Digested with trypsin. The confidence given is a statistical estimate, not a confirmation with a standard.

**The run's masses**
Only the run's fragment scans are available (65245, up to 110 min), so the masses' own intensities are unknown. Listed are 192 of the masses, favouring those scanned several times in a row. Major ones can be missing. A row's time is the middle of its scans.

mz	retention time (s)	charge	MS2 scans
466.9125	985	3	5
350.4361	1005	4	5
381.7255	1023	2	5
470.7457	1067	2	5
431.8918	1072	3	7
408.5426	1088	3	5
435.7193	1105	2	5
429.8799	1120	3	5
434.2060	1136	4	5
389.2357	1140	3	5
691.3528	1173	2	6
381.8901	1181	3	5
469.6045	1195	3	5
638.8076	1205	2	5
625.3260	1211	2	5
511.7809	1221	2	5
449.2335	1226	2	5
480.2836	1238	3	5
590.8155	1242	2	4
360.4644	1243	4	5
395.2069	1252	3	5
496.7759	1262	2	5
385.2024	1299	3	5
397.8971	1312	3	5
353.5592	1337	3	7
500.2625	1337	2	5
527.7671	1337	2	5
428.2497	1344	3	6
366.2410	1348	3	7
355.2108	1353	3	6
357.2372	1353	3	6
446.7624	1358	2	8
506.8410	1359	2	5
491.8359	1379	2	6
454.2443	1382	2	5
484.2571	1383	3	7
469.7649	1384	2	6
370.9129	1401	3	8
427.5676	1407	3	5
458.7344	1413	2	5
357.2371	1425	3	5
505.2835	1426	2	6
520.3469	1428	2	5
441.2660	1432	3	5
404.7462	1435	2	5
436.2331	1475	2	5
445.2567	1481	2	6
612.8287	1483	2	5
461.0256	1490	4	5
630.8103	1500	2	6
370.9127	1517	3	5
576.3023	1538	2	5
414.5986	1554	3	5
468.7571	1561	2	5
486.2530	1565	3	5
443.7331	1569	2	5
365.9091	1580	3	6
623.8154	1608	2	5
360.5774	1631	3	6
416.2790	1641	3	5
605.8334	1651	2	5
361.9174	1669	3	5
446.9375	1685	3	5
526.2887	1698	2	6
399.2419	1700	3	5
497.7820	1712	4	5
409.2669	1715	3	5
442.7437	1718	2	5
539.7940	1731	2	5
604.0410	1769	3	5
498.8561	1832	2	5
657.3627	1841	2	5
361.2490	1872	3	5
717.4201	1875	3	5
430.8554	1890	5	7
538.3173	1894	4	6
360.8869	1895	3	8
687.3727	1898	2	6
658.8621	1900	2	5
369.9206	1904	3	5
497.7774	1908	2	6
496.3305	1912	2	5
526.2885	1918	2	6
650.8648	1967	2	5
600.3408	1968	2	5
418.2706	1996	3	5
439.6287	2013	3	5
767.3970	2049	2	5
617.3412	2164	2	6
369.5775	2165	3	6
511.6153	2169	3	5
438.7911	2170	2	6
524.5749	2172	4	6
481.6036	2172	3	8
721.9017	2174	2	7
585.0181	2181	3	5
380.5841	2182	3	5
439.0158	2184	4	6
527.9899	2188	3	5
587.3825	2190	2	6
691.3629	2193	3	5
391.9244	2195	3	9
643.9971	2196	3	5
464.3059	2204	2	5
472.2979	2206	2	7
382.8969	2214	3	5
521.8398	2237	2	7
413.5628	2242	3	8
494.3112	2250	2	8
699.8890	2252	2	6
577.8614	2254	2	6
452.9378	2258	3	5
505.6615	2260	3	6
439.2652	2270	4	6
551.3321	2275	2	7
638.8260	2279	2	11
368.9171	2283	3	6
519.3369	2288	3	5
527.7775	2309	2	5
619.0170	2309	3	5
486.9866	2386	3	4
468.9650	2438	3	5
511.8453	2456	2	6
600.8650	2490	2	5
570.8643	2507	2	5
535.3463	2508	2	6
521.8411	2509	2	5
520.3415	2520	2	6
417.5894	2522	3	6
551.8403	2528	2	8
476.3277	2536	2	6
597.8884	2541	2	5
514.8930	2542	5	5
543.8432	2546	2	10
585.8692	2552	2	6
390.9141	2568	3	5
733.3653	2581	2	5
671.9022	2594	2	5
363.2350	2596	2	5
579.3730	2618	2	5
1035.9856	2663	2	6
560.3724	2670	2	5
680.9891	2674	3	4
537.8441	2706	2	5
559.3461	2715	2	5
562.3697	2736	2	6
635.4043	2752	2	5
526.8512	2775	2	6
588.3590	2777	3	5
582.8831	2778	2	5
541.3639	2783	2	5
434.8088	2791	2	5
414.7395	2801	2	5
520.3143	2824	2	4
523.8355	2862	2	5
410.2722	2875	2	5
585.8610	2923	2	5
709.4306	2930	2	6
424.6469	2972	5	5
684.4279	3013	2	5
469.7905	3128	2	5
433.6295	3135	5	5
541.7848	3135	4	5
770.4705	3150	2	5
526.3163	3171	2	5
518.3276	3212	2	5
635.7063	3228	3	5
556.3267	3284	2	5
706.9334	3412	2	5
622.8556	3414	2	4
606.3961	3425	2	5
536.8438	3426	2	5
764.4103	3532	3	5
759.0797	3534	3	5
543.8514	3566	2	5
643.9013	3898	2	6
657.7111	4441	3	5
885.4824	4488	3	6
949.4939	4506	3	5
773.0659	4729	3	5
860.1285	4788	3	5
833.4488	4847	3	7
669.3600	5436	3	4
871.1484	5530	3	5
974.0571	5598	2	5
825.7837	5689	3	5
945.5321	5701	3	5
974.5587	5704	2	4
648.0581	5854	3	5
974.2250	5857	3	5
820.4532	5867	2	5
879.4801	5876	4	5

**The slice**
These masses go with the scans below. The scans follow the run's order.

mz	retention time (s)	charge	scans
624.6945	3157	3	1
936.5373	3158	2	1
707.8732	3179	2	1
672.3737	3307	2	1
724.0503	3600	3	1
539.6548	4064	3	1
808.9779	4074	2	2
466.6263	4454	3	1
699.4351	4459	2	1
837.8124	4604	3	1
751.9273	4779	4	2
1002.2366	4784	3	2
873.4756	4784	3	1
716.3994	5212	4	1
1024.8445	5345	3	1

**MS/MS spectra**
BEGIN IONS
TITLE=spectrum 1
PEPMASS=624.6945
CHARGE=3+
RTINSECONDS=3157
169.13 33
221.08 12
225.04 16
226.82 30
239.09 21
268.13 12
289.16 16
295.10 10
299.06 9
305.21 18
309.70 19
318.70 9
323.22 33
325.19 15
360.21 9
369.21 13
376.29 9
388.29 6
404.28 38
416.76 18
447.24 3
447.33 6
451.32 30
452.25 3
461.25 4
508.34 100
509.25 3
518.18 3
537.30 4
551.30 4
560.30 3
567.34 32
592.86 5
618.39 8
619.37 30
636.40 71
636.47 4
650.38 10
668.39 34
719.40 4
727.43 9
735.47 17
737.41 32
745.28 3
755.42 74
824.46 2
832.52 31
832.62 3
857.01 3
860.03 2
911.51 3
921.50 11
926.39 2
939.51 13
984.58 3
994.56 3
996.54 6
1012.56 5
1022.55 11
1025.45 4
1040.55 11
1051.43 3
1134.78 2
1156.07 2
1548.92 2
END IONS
Proposed sequence: (tmtpro)-VYTSPSTPVQGK(tmtpro)
Confidence: 99%
Next best: none close
Marked peaks: 451.32 (y1), 508.34 (y2), 636.40 (y3), 318.70 (y3++), 735.47 (y4), 832.52 (y5), 416.76 (y5++), 404.28 (b1), 567.34 (b2), 668.39 (b3), 755.42 (b4), 939.51 (b6), 1040.55 (b7), 618.39 (y3-H2O), 619.37 (y3-NH3), 650.38 (b3-H2O), 737.41 (b4-H2O), 921.50 (b6-H2O), 1022.55 (b7-H2O), 376.29 (a1), 727.43 (a4), 911.51 (a6), 1012.56 (a7), 325.19 (int(PVQ)), 305.21 (cleaved tag)

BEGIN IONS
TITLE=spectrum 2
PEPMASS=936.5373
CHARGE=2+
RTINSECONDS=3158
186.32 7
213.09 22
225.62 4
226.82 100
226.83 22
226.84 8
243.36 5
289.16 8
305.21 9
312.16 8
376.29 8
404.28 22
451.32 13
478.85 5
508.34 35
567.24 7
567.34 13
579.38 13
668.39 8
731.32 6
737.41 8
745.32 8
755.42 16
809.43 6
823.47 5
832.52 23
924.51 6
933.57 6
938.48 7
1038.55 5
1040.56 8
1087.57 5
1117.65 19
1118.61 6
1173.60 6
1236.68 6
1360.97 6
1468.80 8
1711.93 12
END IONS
Same neutral mass as scan 1, at another charge and at about the same time. The peaks in common include that scan's b1, b2, b3, b4, b7, y1, y2 and y5.
Proposed sequence: (tmtpro)-VYTSPSTPVQGK(tmtpro)
Confidence: 99%
Next best: none close
Marked peaks: 451.32 (y1), 508.34 (y2), 832.52 (y5), 933.57 (y6), 1117.65 (y8), 1468.80 (y11), 404.28 (b1), 567.34 (b2), 668.39 (b3), 755.42 (b4), 1040.56 (b7), 1236.68 (b9), 737.41 (b4-H2O), 376.29 (a1), 305.21 (cleaved tag)

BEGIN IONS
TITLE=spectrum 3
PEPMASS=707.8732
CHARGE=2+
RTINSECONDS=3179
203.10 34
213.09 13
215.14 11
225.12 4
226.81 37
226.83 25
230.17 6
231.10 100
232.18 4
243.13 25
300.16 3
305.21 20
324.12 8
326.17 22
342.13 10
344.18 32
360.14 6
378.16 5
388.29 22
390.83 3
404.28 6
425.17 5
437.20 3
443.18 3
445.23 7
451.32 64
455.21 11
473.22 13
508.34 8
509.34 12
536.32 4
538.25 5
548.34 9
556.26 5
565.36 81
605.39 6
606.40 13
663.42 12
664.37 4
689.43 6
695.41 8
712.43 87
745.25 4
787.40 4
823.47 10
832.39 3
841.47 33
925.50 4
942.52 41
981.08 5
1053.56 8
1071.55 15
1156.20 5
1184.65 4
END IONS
Proposed sequence: TELETEFNK(tmtpro)
Confidence: 99%
Next best: none close
Marked peaks: 451.32 (y1), 565.36 (y2), 712.43 (y3), 841.47 (y4), 942.52 (y5), 1071.55 (y6), 1184.65 (y7), 231.10 (b2), 344.18 (b3), 473.22 (b4), 548.34 (y2-NH3), 695.41 (y3-NH3), 823.47 (y4-H2O), 925.50 (y5-NH3), 1053.56 (y6-H2O), 213.09 (b2-H2O), 326.17 (b3-H2O), 455.21 (b4-H2O), 556.26 (b5-H2O), 203.10 (a2), 445.23 (a4), 215.14 (int(EL-CO)), 225.12 (int(EL-H2O)), 243.13 (int(EL)), 342.13 (int(ETE-H2O)), 360.14 (int(ETE)), 378.16 (int(TEF)), 305.21 (cleaved tag)

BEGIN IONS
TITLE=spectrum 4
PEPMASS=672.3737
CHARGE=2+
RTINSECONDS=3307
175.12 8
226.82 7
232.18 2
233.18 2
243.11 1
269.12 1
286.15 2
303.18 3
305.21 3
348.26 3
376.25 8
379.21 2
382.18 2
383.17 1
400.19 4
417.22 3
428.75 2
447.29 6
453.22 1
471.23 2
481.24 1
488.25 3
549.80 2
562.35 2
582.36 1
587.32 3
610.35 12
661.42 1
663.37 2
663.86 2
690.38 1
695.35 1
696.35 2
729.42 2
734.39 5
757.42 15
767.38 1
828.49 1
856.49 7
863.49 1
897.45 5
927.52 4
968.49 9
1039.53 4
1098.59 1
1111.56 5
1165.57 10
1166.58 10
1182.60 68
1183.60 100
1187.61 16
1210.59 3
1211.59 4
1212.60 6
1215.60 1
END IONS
Proposed sequence: (tmtpro)-AAYFVANGAR
Confidence: 99%
Next best: none close
Marked peaks: 175.12 (y1), 303.18 (y3), 417.22 (y4), 488.25 (y5), 587.32 (y6), 734.39 (y7), 897.45 (y8), 968.49 (y9), 376.25 (b1), 447.29 (b2), 610.35 (b3), 757.42 (b4), 856.49 (b5), 927.52 (b6), 1098.59 (b8), 286.15 (y3-NH3), 400.19 (y4-NH3), 471.23 (y5-NH3), 348.26 (a1), 582.36 (a3), 729.42 (a4), 828.49 (a5), 663.37 (precursor-H2O++), 663.86 (precursor-NH3++), 243.11 (int(ANG)), 382.18 (int(AYF)), 481.24 (int(AYFV)), 305.21 (cleaved tag)

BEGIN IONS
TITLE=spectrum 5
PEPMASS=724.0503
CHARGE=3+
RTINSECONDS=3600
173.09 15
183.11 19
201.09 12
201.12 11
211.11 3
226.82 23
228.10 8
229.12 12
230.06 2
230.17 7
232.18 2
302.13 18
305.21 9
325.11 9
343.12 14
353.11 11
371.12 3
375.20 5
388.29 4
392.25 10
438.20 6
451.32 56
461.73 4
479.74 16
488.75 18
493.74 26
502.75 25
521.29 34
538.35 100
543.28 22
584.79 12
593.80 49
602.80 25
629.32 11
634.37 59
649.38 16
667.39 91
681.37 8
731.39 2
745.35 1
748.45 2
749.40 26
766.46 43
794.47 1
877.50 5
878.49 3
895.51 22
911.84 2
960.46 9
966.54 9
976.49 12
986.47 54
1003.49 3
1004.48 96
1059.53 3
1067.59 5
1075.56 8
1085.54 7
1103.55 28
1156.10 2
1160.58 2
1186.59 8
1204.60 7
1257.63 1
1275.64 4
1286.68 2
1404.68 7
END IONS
Proposed sequence: (tmtpro)-SELDN(-nh3)GTVTAEVESK(tmtpro)
Confidence: 70%
Next best: none close
Marked peaks: 451.32 (y1), 538.35 (y2), 667.39 (y3), 766.46 (y4), 895.51 (y5), 966.54 (y6), 1067.59 (y7), 392.25 (b1), 521.29 (b2), 634.37 (b3), 749.40 (b4), 1004.48 (b7), 1103.55 (b8), 1204.60 (b9), 1275.64 (b10), 1404.68 (b11), 649.38 (y3-H2O), 748.45 (y4-H2O), 877.50 (y5-H2O), 731.39 (b4-H2O), 986.47 (b7-H2O), 1085.54 (b8-H2O), 1186.59 (b9-H2O), 1257.63 (b10-H2O), 976.49 (a7), 1075.56 (a8), 173.09 (int(TA)), 183.11 (int(TV-H2O)), 201.09 (int(AE)), 201.12 (int(TV)), 229.12 (int(LD)), 302.13 (int(TAE)), 371.12 (int(DN(-nh3)GT)), 305.21 (cleaved tag)

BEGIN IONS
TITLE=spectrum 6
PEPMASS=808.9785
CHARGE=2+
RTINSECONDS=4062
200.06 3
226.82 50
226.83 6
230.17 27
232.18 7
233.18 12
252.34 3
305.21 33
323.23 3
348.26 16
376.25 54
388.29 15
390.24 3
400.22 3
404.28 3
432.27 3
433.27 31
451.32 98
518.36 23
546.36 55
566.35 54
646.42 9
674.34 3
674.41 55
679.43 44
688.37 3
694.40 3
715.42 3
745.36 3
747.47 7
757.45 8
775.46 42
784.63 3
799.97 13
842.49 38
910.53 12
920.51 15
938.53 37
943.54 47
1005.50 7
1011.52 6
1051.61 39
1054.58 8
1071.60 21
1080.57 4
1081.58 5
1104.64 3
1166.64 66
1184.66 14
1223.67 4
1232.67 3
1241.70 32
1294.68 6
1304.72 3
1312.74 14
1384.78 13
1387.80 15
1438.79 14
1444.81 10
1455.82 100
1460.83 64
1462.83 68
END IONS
Proposed sequence: (tmtpro)-AGLQTYLDK(tmtpro)
Confidence: 99%
Next best: none close
Marked peaks: 451.32 (y1), 566.35 (y2), 679.43 (y3), 842.49 (y4), 943.54 (y5), 1071.60 (y6), 1241.70 (y8), 376.25 (b1), 433.27 (b2), 546.36 (b3), 674.41 (b4), 775.46 (b5), 938.53 (b6), 1051.61 (b7), 1166.64 (b8), 1054.58 (y6-NH3), 757.45 (b5-H2O), 920.51 (b6-H2O), 348.26 (a1), 518.36 (a3), 646.42 (a4), 747.47 (a5), 910.53 (a6), 799.97 (precursor-H2O++), 305.21 (cleaved tag)

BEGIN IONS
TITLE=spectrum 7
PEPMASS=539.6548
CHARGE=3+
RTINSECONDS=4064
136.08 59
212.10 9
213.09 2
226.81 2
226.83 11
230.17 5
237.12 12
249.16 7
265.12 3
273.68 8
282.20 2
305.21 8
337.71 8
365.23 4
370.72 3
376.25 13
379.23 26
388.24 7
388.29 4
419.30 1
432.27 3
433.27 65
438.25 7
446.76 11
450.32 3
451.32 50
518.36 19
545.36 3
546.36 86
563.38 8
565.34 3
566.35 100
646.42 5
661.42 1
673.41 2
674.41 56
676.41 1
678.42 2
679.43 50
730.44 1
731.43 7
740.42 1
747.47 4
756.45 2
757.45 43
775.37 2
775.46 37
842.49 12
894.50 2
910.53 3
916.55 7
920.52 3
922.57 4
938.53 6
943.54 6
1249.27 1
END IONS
Same neutral mass as scan 6, at another charge and at about the same time. Shared peaks include scan 6's b4, b5, b6, y1, y2, y3, y4 and y5.
Proposed sequence: (tmtpro)-AGLQTYLDK(tmtpro)
Confidence: 99%
Next best: none close
Marked peaks: 451.32 (y1), 566.35 (y2), 679.43 (y3), 842.49 (y4), 943.54 (y5), 376.25 (b1), 433.27 (b2), 546.36 (b3), 674.41 (b4), 775.46 (b5), 938.53 (b6), 661.42 (y3-H2O), 757.45 (b5-H2O), 920.52 (b6-H2O), 518.36 (a3), 646.42 (a4), 747.47 (a5), 910.53 (a6), 237.12 (int(TY-CO)), 265.12 (int(TY)), 136.08 (imm. Y), 305.21 (cleaved tag)

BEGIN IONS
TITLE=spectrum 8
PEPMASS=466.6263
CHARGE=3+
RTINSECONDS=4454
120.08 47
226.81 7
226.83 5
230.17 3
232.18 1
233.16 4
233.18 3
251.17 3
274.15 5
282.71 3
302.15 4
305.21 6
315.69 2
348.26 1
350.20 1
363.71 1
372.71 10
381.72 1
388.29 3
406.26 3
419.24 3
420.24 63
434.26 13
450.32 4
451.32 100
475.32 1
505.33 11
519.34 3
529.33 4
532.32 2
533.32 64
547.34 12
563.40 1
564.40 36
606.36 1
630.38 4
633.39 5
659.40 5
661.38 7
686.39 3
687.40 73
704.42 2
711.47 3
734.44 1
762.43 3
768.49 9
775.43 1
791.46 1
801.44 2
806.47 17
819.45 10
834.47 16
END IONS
Proposed sequence: (tmtpro)-DIPGFIK(tmtpro)
Confidence: 99%
Next best: none close
Marked peaks: 451.32 (y1), 564.40 (y2), 282.71 (y2++), 711.47 (y3), 768.49 (y4), 420.24 (b1), 533.32 (b2), 630.38 (b3), 687.40 (b4), 834.47 (b5), 505.33 (a2), 659.40 (a4), 806.47 (a5), 302.15 (int(PGF)), 120.08 (imm. F), 305.21 (cleaved tag)

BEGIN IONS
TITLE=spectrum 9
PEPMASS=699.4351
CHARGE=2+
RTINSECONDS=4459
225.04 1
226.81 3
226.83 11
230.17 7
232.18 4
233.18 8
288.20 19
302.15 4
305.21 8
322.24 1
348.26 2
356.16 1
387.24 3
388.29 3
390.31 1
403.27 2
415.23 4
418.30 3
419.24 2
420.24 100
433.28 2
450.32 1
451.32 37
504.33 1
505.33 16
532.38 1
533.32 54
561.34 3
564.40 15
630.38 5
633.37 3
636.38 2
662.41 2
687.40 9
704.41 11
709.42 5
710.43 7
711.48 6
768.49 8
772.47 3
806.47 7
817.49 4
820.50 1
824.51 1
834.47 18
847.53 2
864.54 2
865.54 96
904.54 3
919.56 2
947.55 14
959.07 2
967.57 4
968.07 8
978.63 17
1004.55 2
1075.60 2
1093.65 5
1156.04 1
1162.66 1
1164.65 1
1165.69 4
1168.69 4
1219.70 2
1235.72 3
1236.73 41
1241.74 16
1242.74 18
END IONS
The same neutral mass as scan 8, in a different charge state and at about the same time. Recurring here: scan 8's b1, b2, b3, b4, b5, y1, y2 and y4.
Proposed sequence: (tmtpro)-DIPGFIK(tmtpro)
Confidence: 99%
Next best: none close
Marked peaks: 451.32 (y1), 564.40 (y2), 768.49 (y4), 865.54 (y5), 433.28 (y5++), 978.63 (y6), 420.24 (b1), 533.32 (b2), 630.38 (b3), 687.40 (b4), 834.47 (b5), 947.55 (b6), 505.33 (a2), 806.47 (a5), 919.56 (a6), 302.15 (int(PGF)), 415.23 (int(IPGF)), 305.21 (cleaved tag)

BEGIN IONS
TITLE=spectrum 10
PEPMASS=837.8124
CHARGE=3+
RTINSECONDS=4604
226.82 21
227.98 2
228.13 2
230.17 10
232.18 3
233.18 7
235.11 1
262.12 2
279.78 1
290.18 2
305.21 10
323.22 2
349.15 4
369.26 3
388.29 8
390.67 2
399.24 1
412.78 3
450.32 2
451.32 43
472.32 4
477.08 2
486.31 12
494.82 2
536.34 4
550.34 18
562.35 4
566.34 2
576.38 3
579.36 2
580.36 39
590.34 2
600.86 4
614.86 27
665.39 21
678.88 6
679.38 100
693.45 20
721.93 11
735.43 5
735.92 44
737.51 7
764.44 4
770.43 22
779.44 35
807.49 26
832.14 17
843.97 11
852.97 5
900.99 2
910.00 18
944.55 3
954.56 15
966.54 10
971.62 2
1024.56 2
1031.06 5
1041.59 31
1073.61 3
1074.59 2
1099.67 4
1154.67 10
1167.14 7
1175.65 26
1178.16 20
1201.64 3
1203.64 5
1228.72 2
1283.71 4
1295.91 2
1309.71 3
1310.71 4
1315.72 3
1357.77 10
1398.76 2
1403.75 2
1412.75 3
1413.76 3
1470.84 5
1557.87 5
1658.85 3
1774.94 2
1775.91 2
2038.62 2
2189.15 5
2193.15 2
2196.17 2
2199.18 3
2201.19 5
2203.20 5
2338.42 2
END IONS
Proposed sequence: (tmtpro)-K(tmtpro)SFQEEISFNLEK(tmtpro)
Confidence: 99%
Next best: none close
Marked peaks: 451.32 (y1), 580.36 (y2), 693.45 (y3), 807.49 (y4), 954.56 (y5), 1041.59 (y6), 1154.67 (y7), 1283.71 (y8), 1412.75 (y9), 737.51 (b1), 369.26 (b1++), 412.78 (b2++), 971.62 (b3), 486.31 (b3++), 1099.67 (b4), 550.34 (b4++), 1228.72 (b5), 614.86 (b5++), 1357.77 (b6), 679.38 (b6++), 1470.84 (b7), 735.92 (b7++), 1557.87 (b8), 779.44 (b8++), 852.97 (b9++), 910.00 (b10++), 966.54 (b11++), 1031.06 (b12++), 562.35 (y2-H2O), 1024.56 (y6-NH3), 770.43 (b8-H2O++), 843.97 (b9-H2O++), 900.99 (b10-H2O++), 832.14 (precursor-NH3+++), 228.13 (int(NL)), 235.11 (int(SF)), 262.12 (int(FN)), 349.15 (int(SFN)), 305.21 (cleaved tag), 1413.76 (y9 M+1)

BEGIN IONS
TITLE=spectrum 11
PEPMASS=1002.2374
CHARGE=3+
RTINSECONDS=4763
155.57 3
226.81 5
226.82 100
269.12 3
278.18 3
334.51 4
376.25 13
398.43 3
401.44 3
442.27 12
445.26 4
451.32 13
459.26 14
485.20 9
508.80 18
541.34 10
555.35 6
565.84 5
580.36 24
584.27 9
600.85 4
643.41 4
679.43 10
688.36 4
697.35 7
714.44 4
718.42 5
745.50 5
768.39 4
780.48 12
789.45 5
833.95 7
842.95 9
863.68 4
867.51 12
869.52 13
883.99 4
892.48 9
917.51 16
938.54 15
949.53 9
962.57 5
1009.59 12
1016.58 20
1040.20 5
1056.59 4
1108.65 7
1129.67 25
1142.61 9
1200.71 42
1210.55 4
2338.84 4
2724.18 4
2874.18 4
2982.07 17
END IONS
Proposed sequence: (tmtpro)-HIYAQVIAPNGSEVLVAASTVEK(tmtpro)
Confidence: 99%
Next best: none close
Marked peaks: 451.32 (y1), 580.36 (y2), 679.43 (y3), 780.48 (y4), 867.51 (y5), 938.54 (y6), 1009.59 (y7), 1108.65 (y8), 442.27 (b1), 555.35 (b2), 278.18 (b2++), 718.42 (b3), 789.45 (b4), 917.51 (b5), 459.26 (b5++), 1016.58 (b6), 508.80 (b6++), 1129.67 (b7), 1200.71 (b8), 600.85 (b8++), 842.95 (b13++), 892.48 (b14++), 833.95 (b13-H2O++), 269.12 (int(PNG)), 485.20 (int(PNGSE)), 584.27 (int(PNGSEV))

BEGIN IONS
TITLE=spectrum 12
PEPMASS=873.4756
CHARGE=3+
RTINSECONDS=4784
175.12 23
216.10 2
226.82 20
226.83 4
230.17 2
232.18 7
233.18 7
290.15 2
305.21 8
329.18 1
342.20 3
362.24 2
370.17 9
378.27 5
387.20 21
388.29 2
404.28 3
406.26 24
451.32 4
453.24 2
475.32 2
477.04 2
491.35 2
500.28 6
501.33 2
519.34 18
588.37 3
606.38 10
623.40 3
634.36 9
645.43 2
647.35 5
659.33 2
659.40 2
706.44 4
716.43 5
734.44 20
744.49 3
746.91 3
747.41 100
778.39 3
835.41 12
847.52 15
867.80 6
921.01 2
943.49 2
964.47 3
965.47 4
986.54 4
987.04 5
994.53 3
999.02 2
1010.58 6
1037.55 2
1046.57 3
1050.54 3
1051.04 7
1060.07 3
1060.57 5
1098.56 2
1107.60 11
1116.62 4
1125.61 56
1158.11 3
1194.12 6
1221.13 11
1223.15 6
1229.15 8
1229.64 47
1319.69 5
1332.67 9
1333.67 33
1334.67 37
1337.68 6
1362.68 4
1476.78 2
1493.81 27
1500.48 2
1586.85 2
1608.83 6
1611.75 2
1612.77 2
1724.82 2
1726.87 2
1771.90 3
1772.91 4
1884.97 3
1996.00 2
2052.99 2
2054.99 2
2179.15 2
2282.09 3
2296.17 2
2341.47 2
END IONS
Proposed sequence: (tmtpro)-TISQLYDPEK(tmtpro)GMFLPDR
Confidence: 99%
Next best: none close
Marked peaks: 175.12 (y1), 290.15 (y2), 387.20 (y3), 500.28 (y4), 647.35 (y5), 778.39 (y6), 835.41 (y7), 634.36 (y8++), 1493.81 (y10), 747.41 (y10++), 1608.83 (y11), 1771.90 (y12), 1884.97 (y13), 1050.54 (y15++), 406.26 (b1), 519.34 (b2), 606.38 (b3), 734.44 (b4), 847.52 (b5), 1010.58 (b6), 1125.61 (b7), 921.01 (b11++), 986.54 (b12++), 1060.07 (b13++), 1116.62 (b14++), 370.17 (y3-NH3), 1476.78 (y10-NH3), 1996.00 (y14-NH3), 1098.56 (y16-NH3++), 501.33 (b2-H2O), 588.37 (b3-H2O), 716.43 (b4-H2O), 1107.60 (b7-H2O), 1334.67 (b9-NH3), 378.27 (a1), 491.35 (a2), 706.44 (a4), 867.80 (precursor-NH3+++), 216.10 (int(SQ)), 329.18 (int(ISQ)), 994.53 (int(PEK(tmtpro)GMF)), 305.21 (cleaved tag), 987.04 (b12++ M+1), 1060.57 (b13++ M+1), 1772.91 (y12 M+1)

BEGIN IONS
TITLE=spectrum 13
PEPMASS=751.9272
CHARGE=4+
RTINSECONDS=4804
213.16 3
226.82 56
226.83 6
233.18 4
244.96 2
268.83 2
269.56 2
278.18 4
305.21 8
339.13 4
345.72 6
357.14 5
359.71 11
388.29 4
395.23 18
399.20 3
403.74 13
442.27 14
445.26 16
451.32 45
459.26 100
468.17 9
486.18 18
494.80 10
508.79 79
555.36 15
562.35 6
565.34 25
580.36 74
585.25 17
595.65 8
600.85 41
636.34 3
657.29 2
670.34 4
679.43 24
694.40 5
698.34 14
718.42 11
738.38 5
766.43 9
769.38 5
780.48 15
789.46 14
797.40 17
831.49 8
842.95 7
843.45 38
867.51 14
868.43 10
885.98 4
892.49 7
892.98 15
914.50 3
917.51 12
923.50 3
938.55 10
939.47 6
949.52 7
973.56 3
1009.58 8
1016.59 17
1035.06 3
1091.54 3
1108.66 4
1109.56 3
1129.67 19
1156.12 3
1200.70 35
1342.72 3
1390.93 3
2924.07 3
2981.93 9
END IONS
The same neutral mass as scan 11, at another charge. Shared peaks include scan 11's y1, y2, y3, y4, y5, y6, y7 and y8.
Proposed sequence: (tmtpro)-HIYAQVIAPNGSEVLVAASTVEK(tmtpro)
Confidence: 99%
Next best: none close
Marked peaks: 451.32 (y1), 580.36 (y2), 679.43 (y3), 780.48 (y4), 867.51 (y5), 938.55 (y6), 1009.58 (y7), 1108.66 (y8), 442.27 (b1), 555.36 (b2), 278.18 (b2++), 718.42 (b3), 359.71 (b3++), 789.46 (b4), 395.23 (b4++), 917.51 (b5), 459.26 (b5++), 1016.59 (b6), 508.79 (b6++), 1129.67 (b7), 565.34 (b7++), 1200.70 (b8), 600.85 (b8++), 842.95 (b13++), 892.49 (b14++), 562.35 (y2-H2O), 213.16 (int(VI)), 305.21 (cleaved tag)

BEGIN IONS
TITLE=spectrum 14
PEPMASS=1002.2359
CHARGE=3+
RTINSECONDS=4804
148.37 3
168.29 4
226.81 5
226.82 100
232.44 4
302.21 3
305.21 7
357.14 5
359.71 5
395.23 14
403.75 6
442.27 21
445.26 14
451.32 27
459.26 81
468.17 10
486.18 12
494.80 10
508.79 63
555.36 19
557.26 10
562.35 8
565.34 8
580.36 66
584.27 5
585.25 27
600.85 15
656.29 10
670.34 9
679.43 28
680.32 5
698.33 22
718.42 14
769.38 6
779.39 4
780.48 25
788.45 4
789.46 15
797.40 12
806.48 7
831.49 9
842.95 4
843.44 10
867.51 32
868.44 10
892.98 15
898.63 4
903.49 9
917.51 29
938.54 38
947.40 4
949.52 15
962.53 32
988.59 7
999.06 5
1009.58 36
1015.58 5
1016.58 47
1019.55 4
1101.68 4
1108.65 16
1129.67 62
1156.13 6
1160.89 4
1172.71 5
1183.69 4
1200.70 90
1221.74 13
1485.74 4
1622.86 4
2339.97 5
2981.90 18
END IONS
The same precursor as scan 11. Shared peaks include that scan's y1, y2, y3, y4, y5, y6, y7 and y8.
Proposed sequence: (tmtpro)-HIYAQVIAPNGSEVLVAASTVEK(tmtpro)
Confidence: 99%
Next best: none close
Marked peaks: 451.32 (y1), 580.36 (y2), 679.43 (y3), 780.48 (y4), 867.51 (y5), 938.54 (y6), 1009.58 (y7), 1108.65 (y8), 1221.74 (y9), 442.27 (b1), 555.36 (b2), 718.42 (b3), 359.71 (b3++), 789.46 (b4), 395.23 (b4++), 917.51 (b5), 459.26 (b5++), 1016.58 (b6), 508.79 (b6++), 1129.67 (b7), 565.34 (b7++), 1200.70 (b8), 600.85 (b8++), 842.95 (b13++), 562.35 (y2-H2O), 788.45 (y13-H2O++), 988.59 (a6), 1101.68 (a7), 1172.71 (a8), 584.27 (int(PNGSEV)), 305.21 (cleaved tag)

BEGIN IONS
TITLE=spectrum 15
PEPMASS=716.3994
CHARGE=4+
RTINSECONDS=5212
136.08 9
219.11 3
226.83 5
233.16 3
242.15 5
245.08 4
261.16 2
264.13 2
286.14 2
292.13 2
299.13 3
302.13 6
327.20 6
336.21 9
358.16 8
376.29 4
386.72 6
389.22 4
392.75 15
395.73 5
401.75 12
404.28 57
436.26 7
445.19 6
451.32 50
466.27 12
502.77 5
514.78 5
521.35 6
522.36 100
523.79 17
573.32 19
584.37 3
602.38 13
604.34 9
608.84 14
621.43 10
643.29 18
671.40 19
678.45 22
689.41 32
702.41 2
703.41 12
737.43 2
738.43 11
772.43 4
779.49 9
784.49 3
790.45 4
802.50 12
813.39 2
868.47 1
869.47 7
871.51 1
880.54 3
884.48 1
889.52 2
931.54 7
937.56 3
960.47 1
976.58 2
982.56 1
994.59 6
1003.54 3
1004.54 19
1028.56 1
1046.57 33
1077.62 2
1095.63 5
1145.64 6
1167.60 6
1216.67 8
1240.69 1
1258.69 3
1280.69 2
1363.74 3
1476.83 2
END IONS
Proposed sequence: (tmtpro)-VPTSLEDVAFLQYTGGTTGVAK(tmtpro)
Confidence: 99%
Next best: none close
Marked peaks: 451.32 (y1), 522.36 (y2), 621.43 (y3), 678.45 (y4), 779.49 (y5), 880.54 (y6), 937.56 (y7), 994.59 (y8), 1095.63 (y9), 1258.69 (y10), 404.28 (b1), 602.38 (b3), 689.41 (b4), 802.50 (b5), 931.54 (b6), 1046.57 (b7), 1145.64 (b8), 1216.67 (b9), 1363.74 (b10), 1476.83 (b11), 976.58 (y8-H2O), 1077.62 (y9-H2O), 1240.69 (y10-H2O), 584.37 (b3-H2O), 671.40 (b4-H2O), 784.49 (b5-H2O), 1028.56 (b7-H2O), 376.29 (a1), 219.11 (int(AF)), 233.16 (int(FL-CO)), 242.15 (int(LQ)), 245.08 (int(ED)), 261.16 (int(FL)), 264.13 (int(QY-CO)), 286.14 (int(PTS)), 292.13 (int(QY)), 358.16 (int(LED)), 389.22 (int(FLQ)), 445.19 (int(SLED)), 643.29 (int(PTSLED)), 136.08 (imm. Y)

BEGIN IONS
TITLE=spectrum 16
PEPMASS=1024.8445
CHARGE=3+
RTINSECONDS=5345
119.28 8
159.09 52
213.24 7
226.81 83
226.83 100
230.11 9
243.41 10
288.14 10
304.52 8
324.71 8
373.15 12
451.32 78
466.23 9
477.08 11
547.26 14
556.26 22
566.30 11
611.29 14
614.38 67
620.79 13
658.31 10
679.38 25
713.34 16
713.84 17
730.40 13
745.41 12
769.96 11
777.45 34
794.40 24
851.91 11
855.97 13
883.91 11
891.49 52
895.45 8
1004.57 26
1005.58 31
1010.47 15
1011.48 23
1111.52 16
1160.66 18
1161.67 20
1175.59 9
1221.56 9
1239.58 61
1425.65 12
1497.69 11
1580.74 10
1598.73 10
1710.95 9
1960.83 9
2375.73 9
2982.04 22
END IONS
Proposed sequence: (tmtpro)-M(ox)NIDTDTQWATWEGVLNYYK(tmtpro)
Confidence: 99%
Next best: none close
Marked peaks: 451.32 (y1), 614.38 (y2), 777.45 (y3), 891.49 (y4), 1004.57 (y5), 1160.66 (y7), 566.30 (b2), 679.38 (b3), 794.40 (b4), 895.45 (b5), 1010.47 (b6), 1111.52 (b7), 1239.58 (b8), 1425.65 (b9), 730.40 (b4-CH4SO), 1175.59 (b8-CH4SO), 1221.56 (b8-H2O), 230.11 (int(TQ)), 288.14 (int(TW)), 373.15 (int(WEG)), 159.09 (imm. W), 1005.58 (y5 M+1), 1161.67 (y7 M+1)

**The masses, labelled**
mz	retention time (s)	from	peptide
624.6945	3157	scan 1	(tmtpro)-VYTSPSTPVQGK(tmtpro)
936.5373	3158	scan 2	(tmtpro)-VYTSPSTPVQGK(tmtpro)
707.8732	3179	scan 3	TELETEFNK(tmtpro)
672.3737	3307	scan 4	(tmtpro)-AAYFVANGAR
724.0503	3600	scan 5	(tmtpro)-SELDN(-nh3)GTVTAEVESK(tmtpro) (uncertain)
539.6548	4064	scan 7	(tmtpro)-AGLQTYLDK(tmtpro)
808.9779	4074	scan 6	(tmtpro)-AGLQTYLDK(tmtpro)
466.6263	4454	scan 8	(tmtpro)-DIPGFIK(tmtpro)
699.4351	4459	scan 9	(tmtpro)-DIPGFIK(tmtpro)
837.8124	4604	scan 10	(tmtpro)-K(tmtpro)SFQEEISFNLEK(tmtpro)
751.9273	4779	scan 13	(tmtpro)-HIYAQVIAPNGSEVLVAASTVEK(tmtpro)
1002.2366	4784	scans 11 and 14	(tmtpro)-HIYAQVIAPNGSEVLVAASTVEK(tmtpro)
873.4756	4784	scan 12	(tmtpro)-TISQLYDPEK(tmtpro)GMFLPDR
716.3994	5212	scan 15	(tmtpro)-VPTSLEDVAFLQYTGGTTGVAK(tmtpro)
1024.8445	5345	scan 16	(tmtpro)-M(ox)NIDTDTQWATWEGVLNYYK(tmtpro)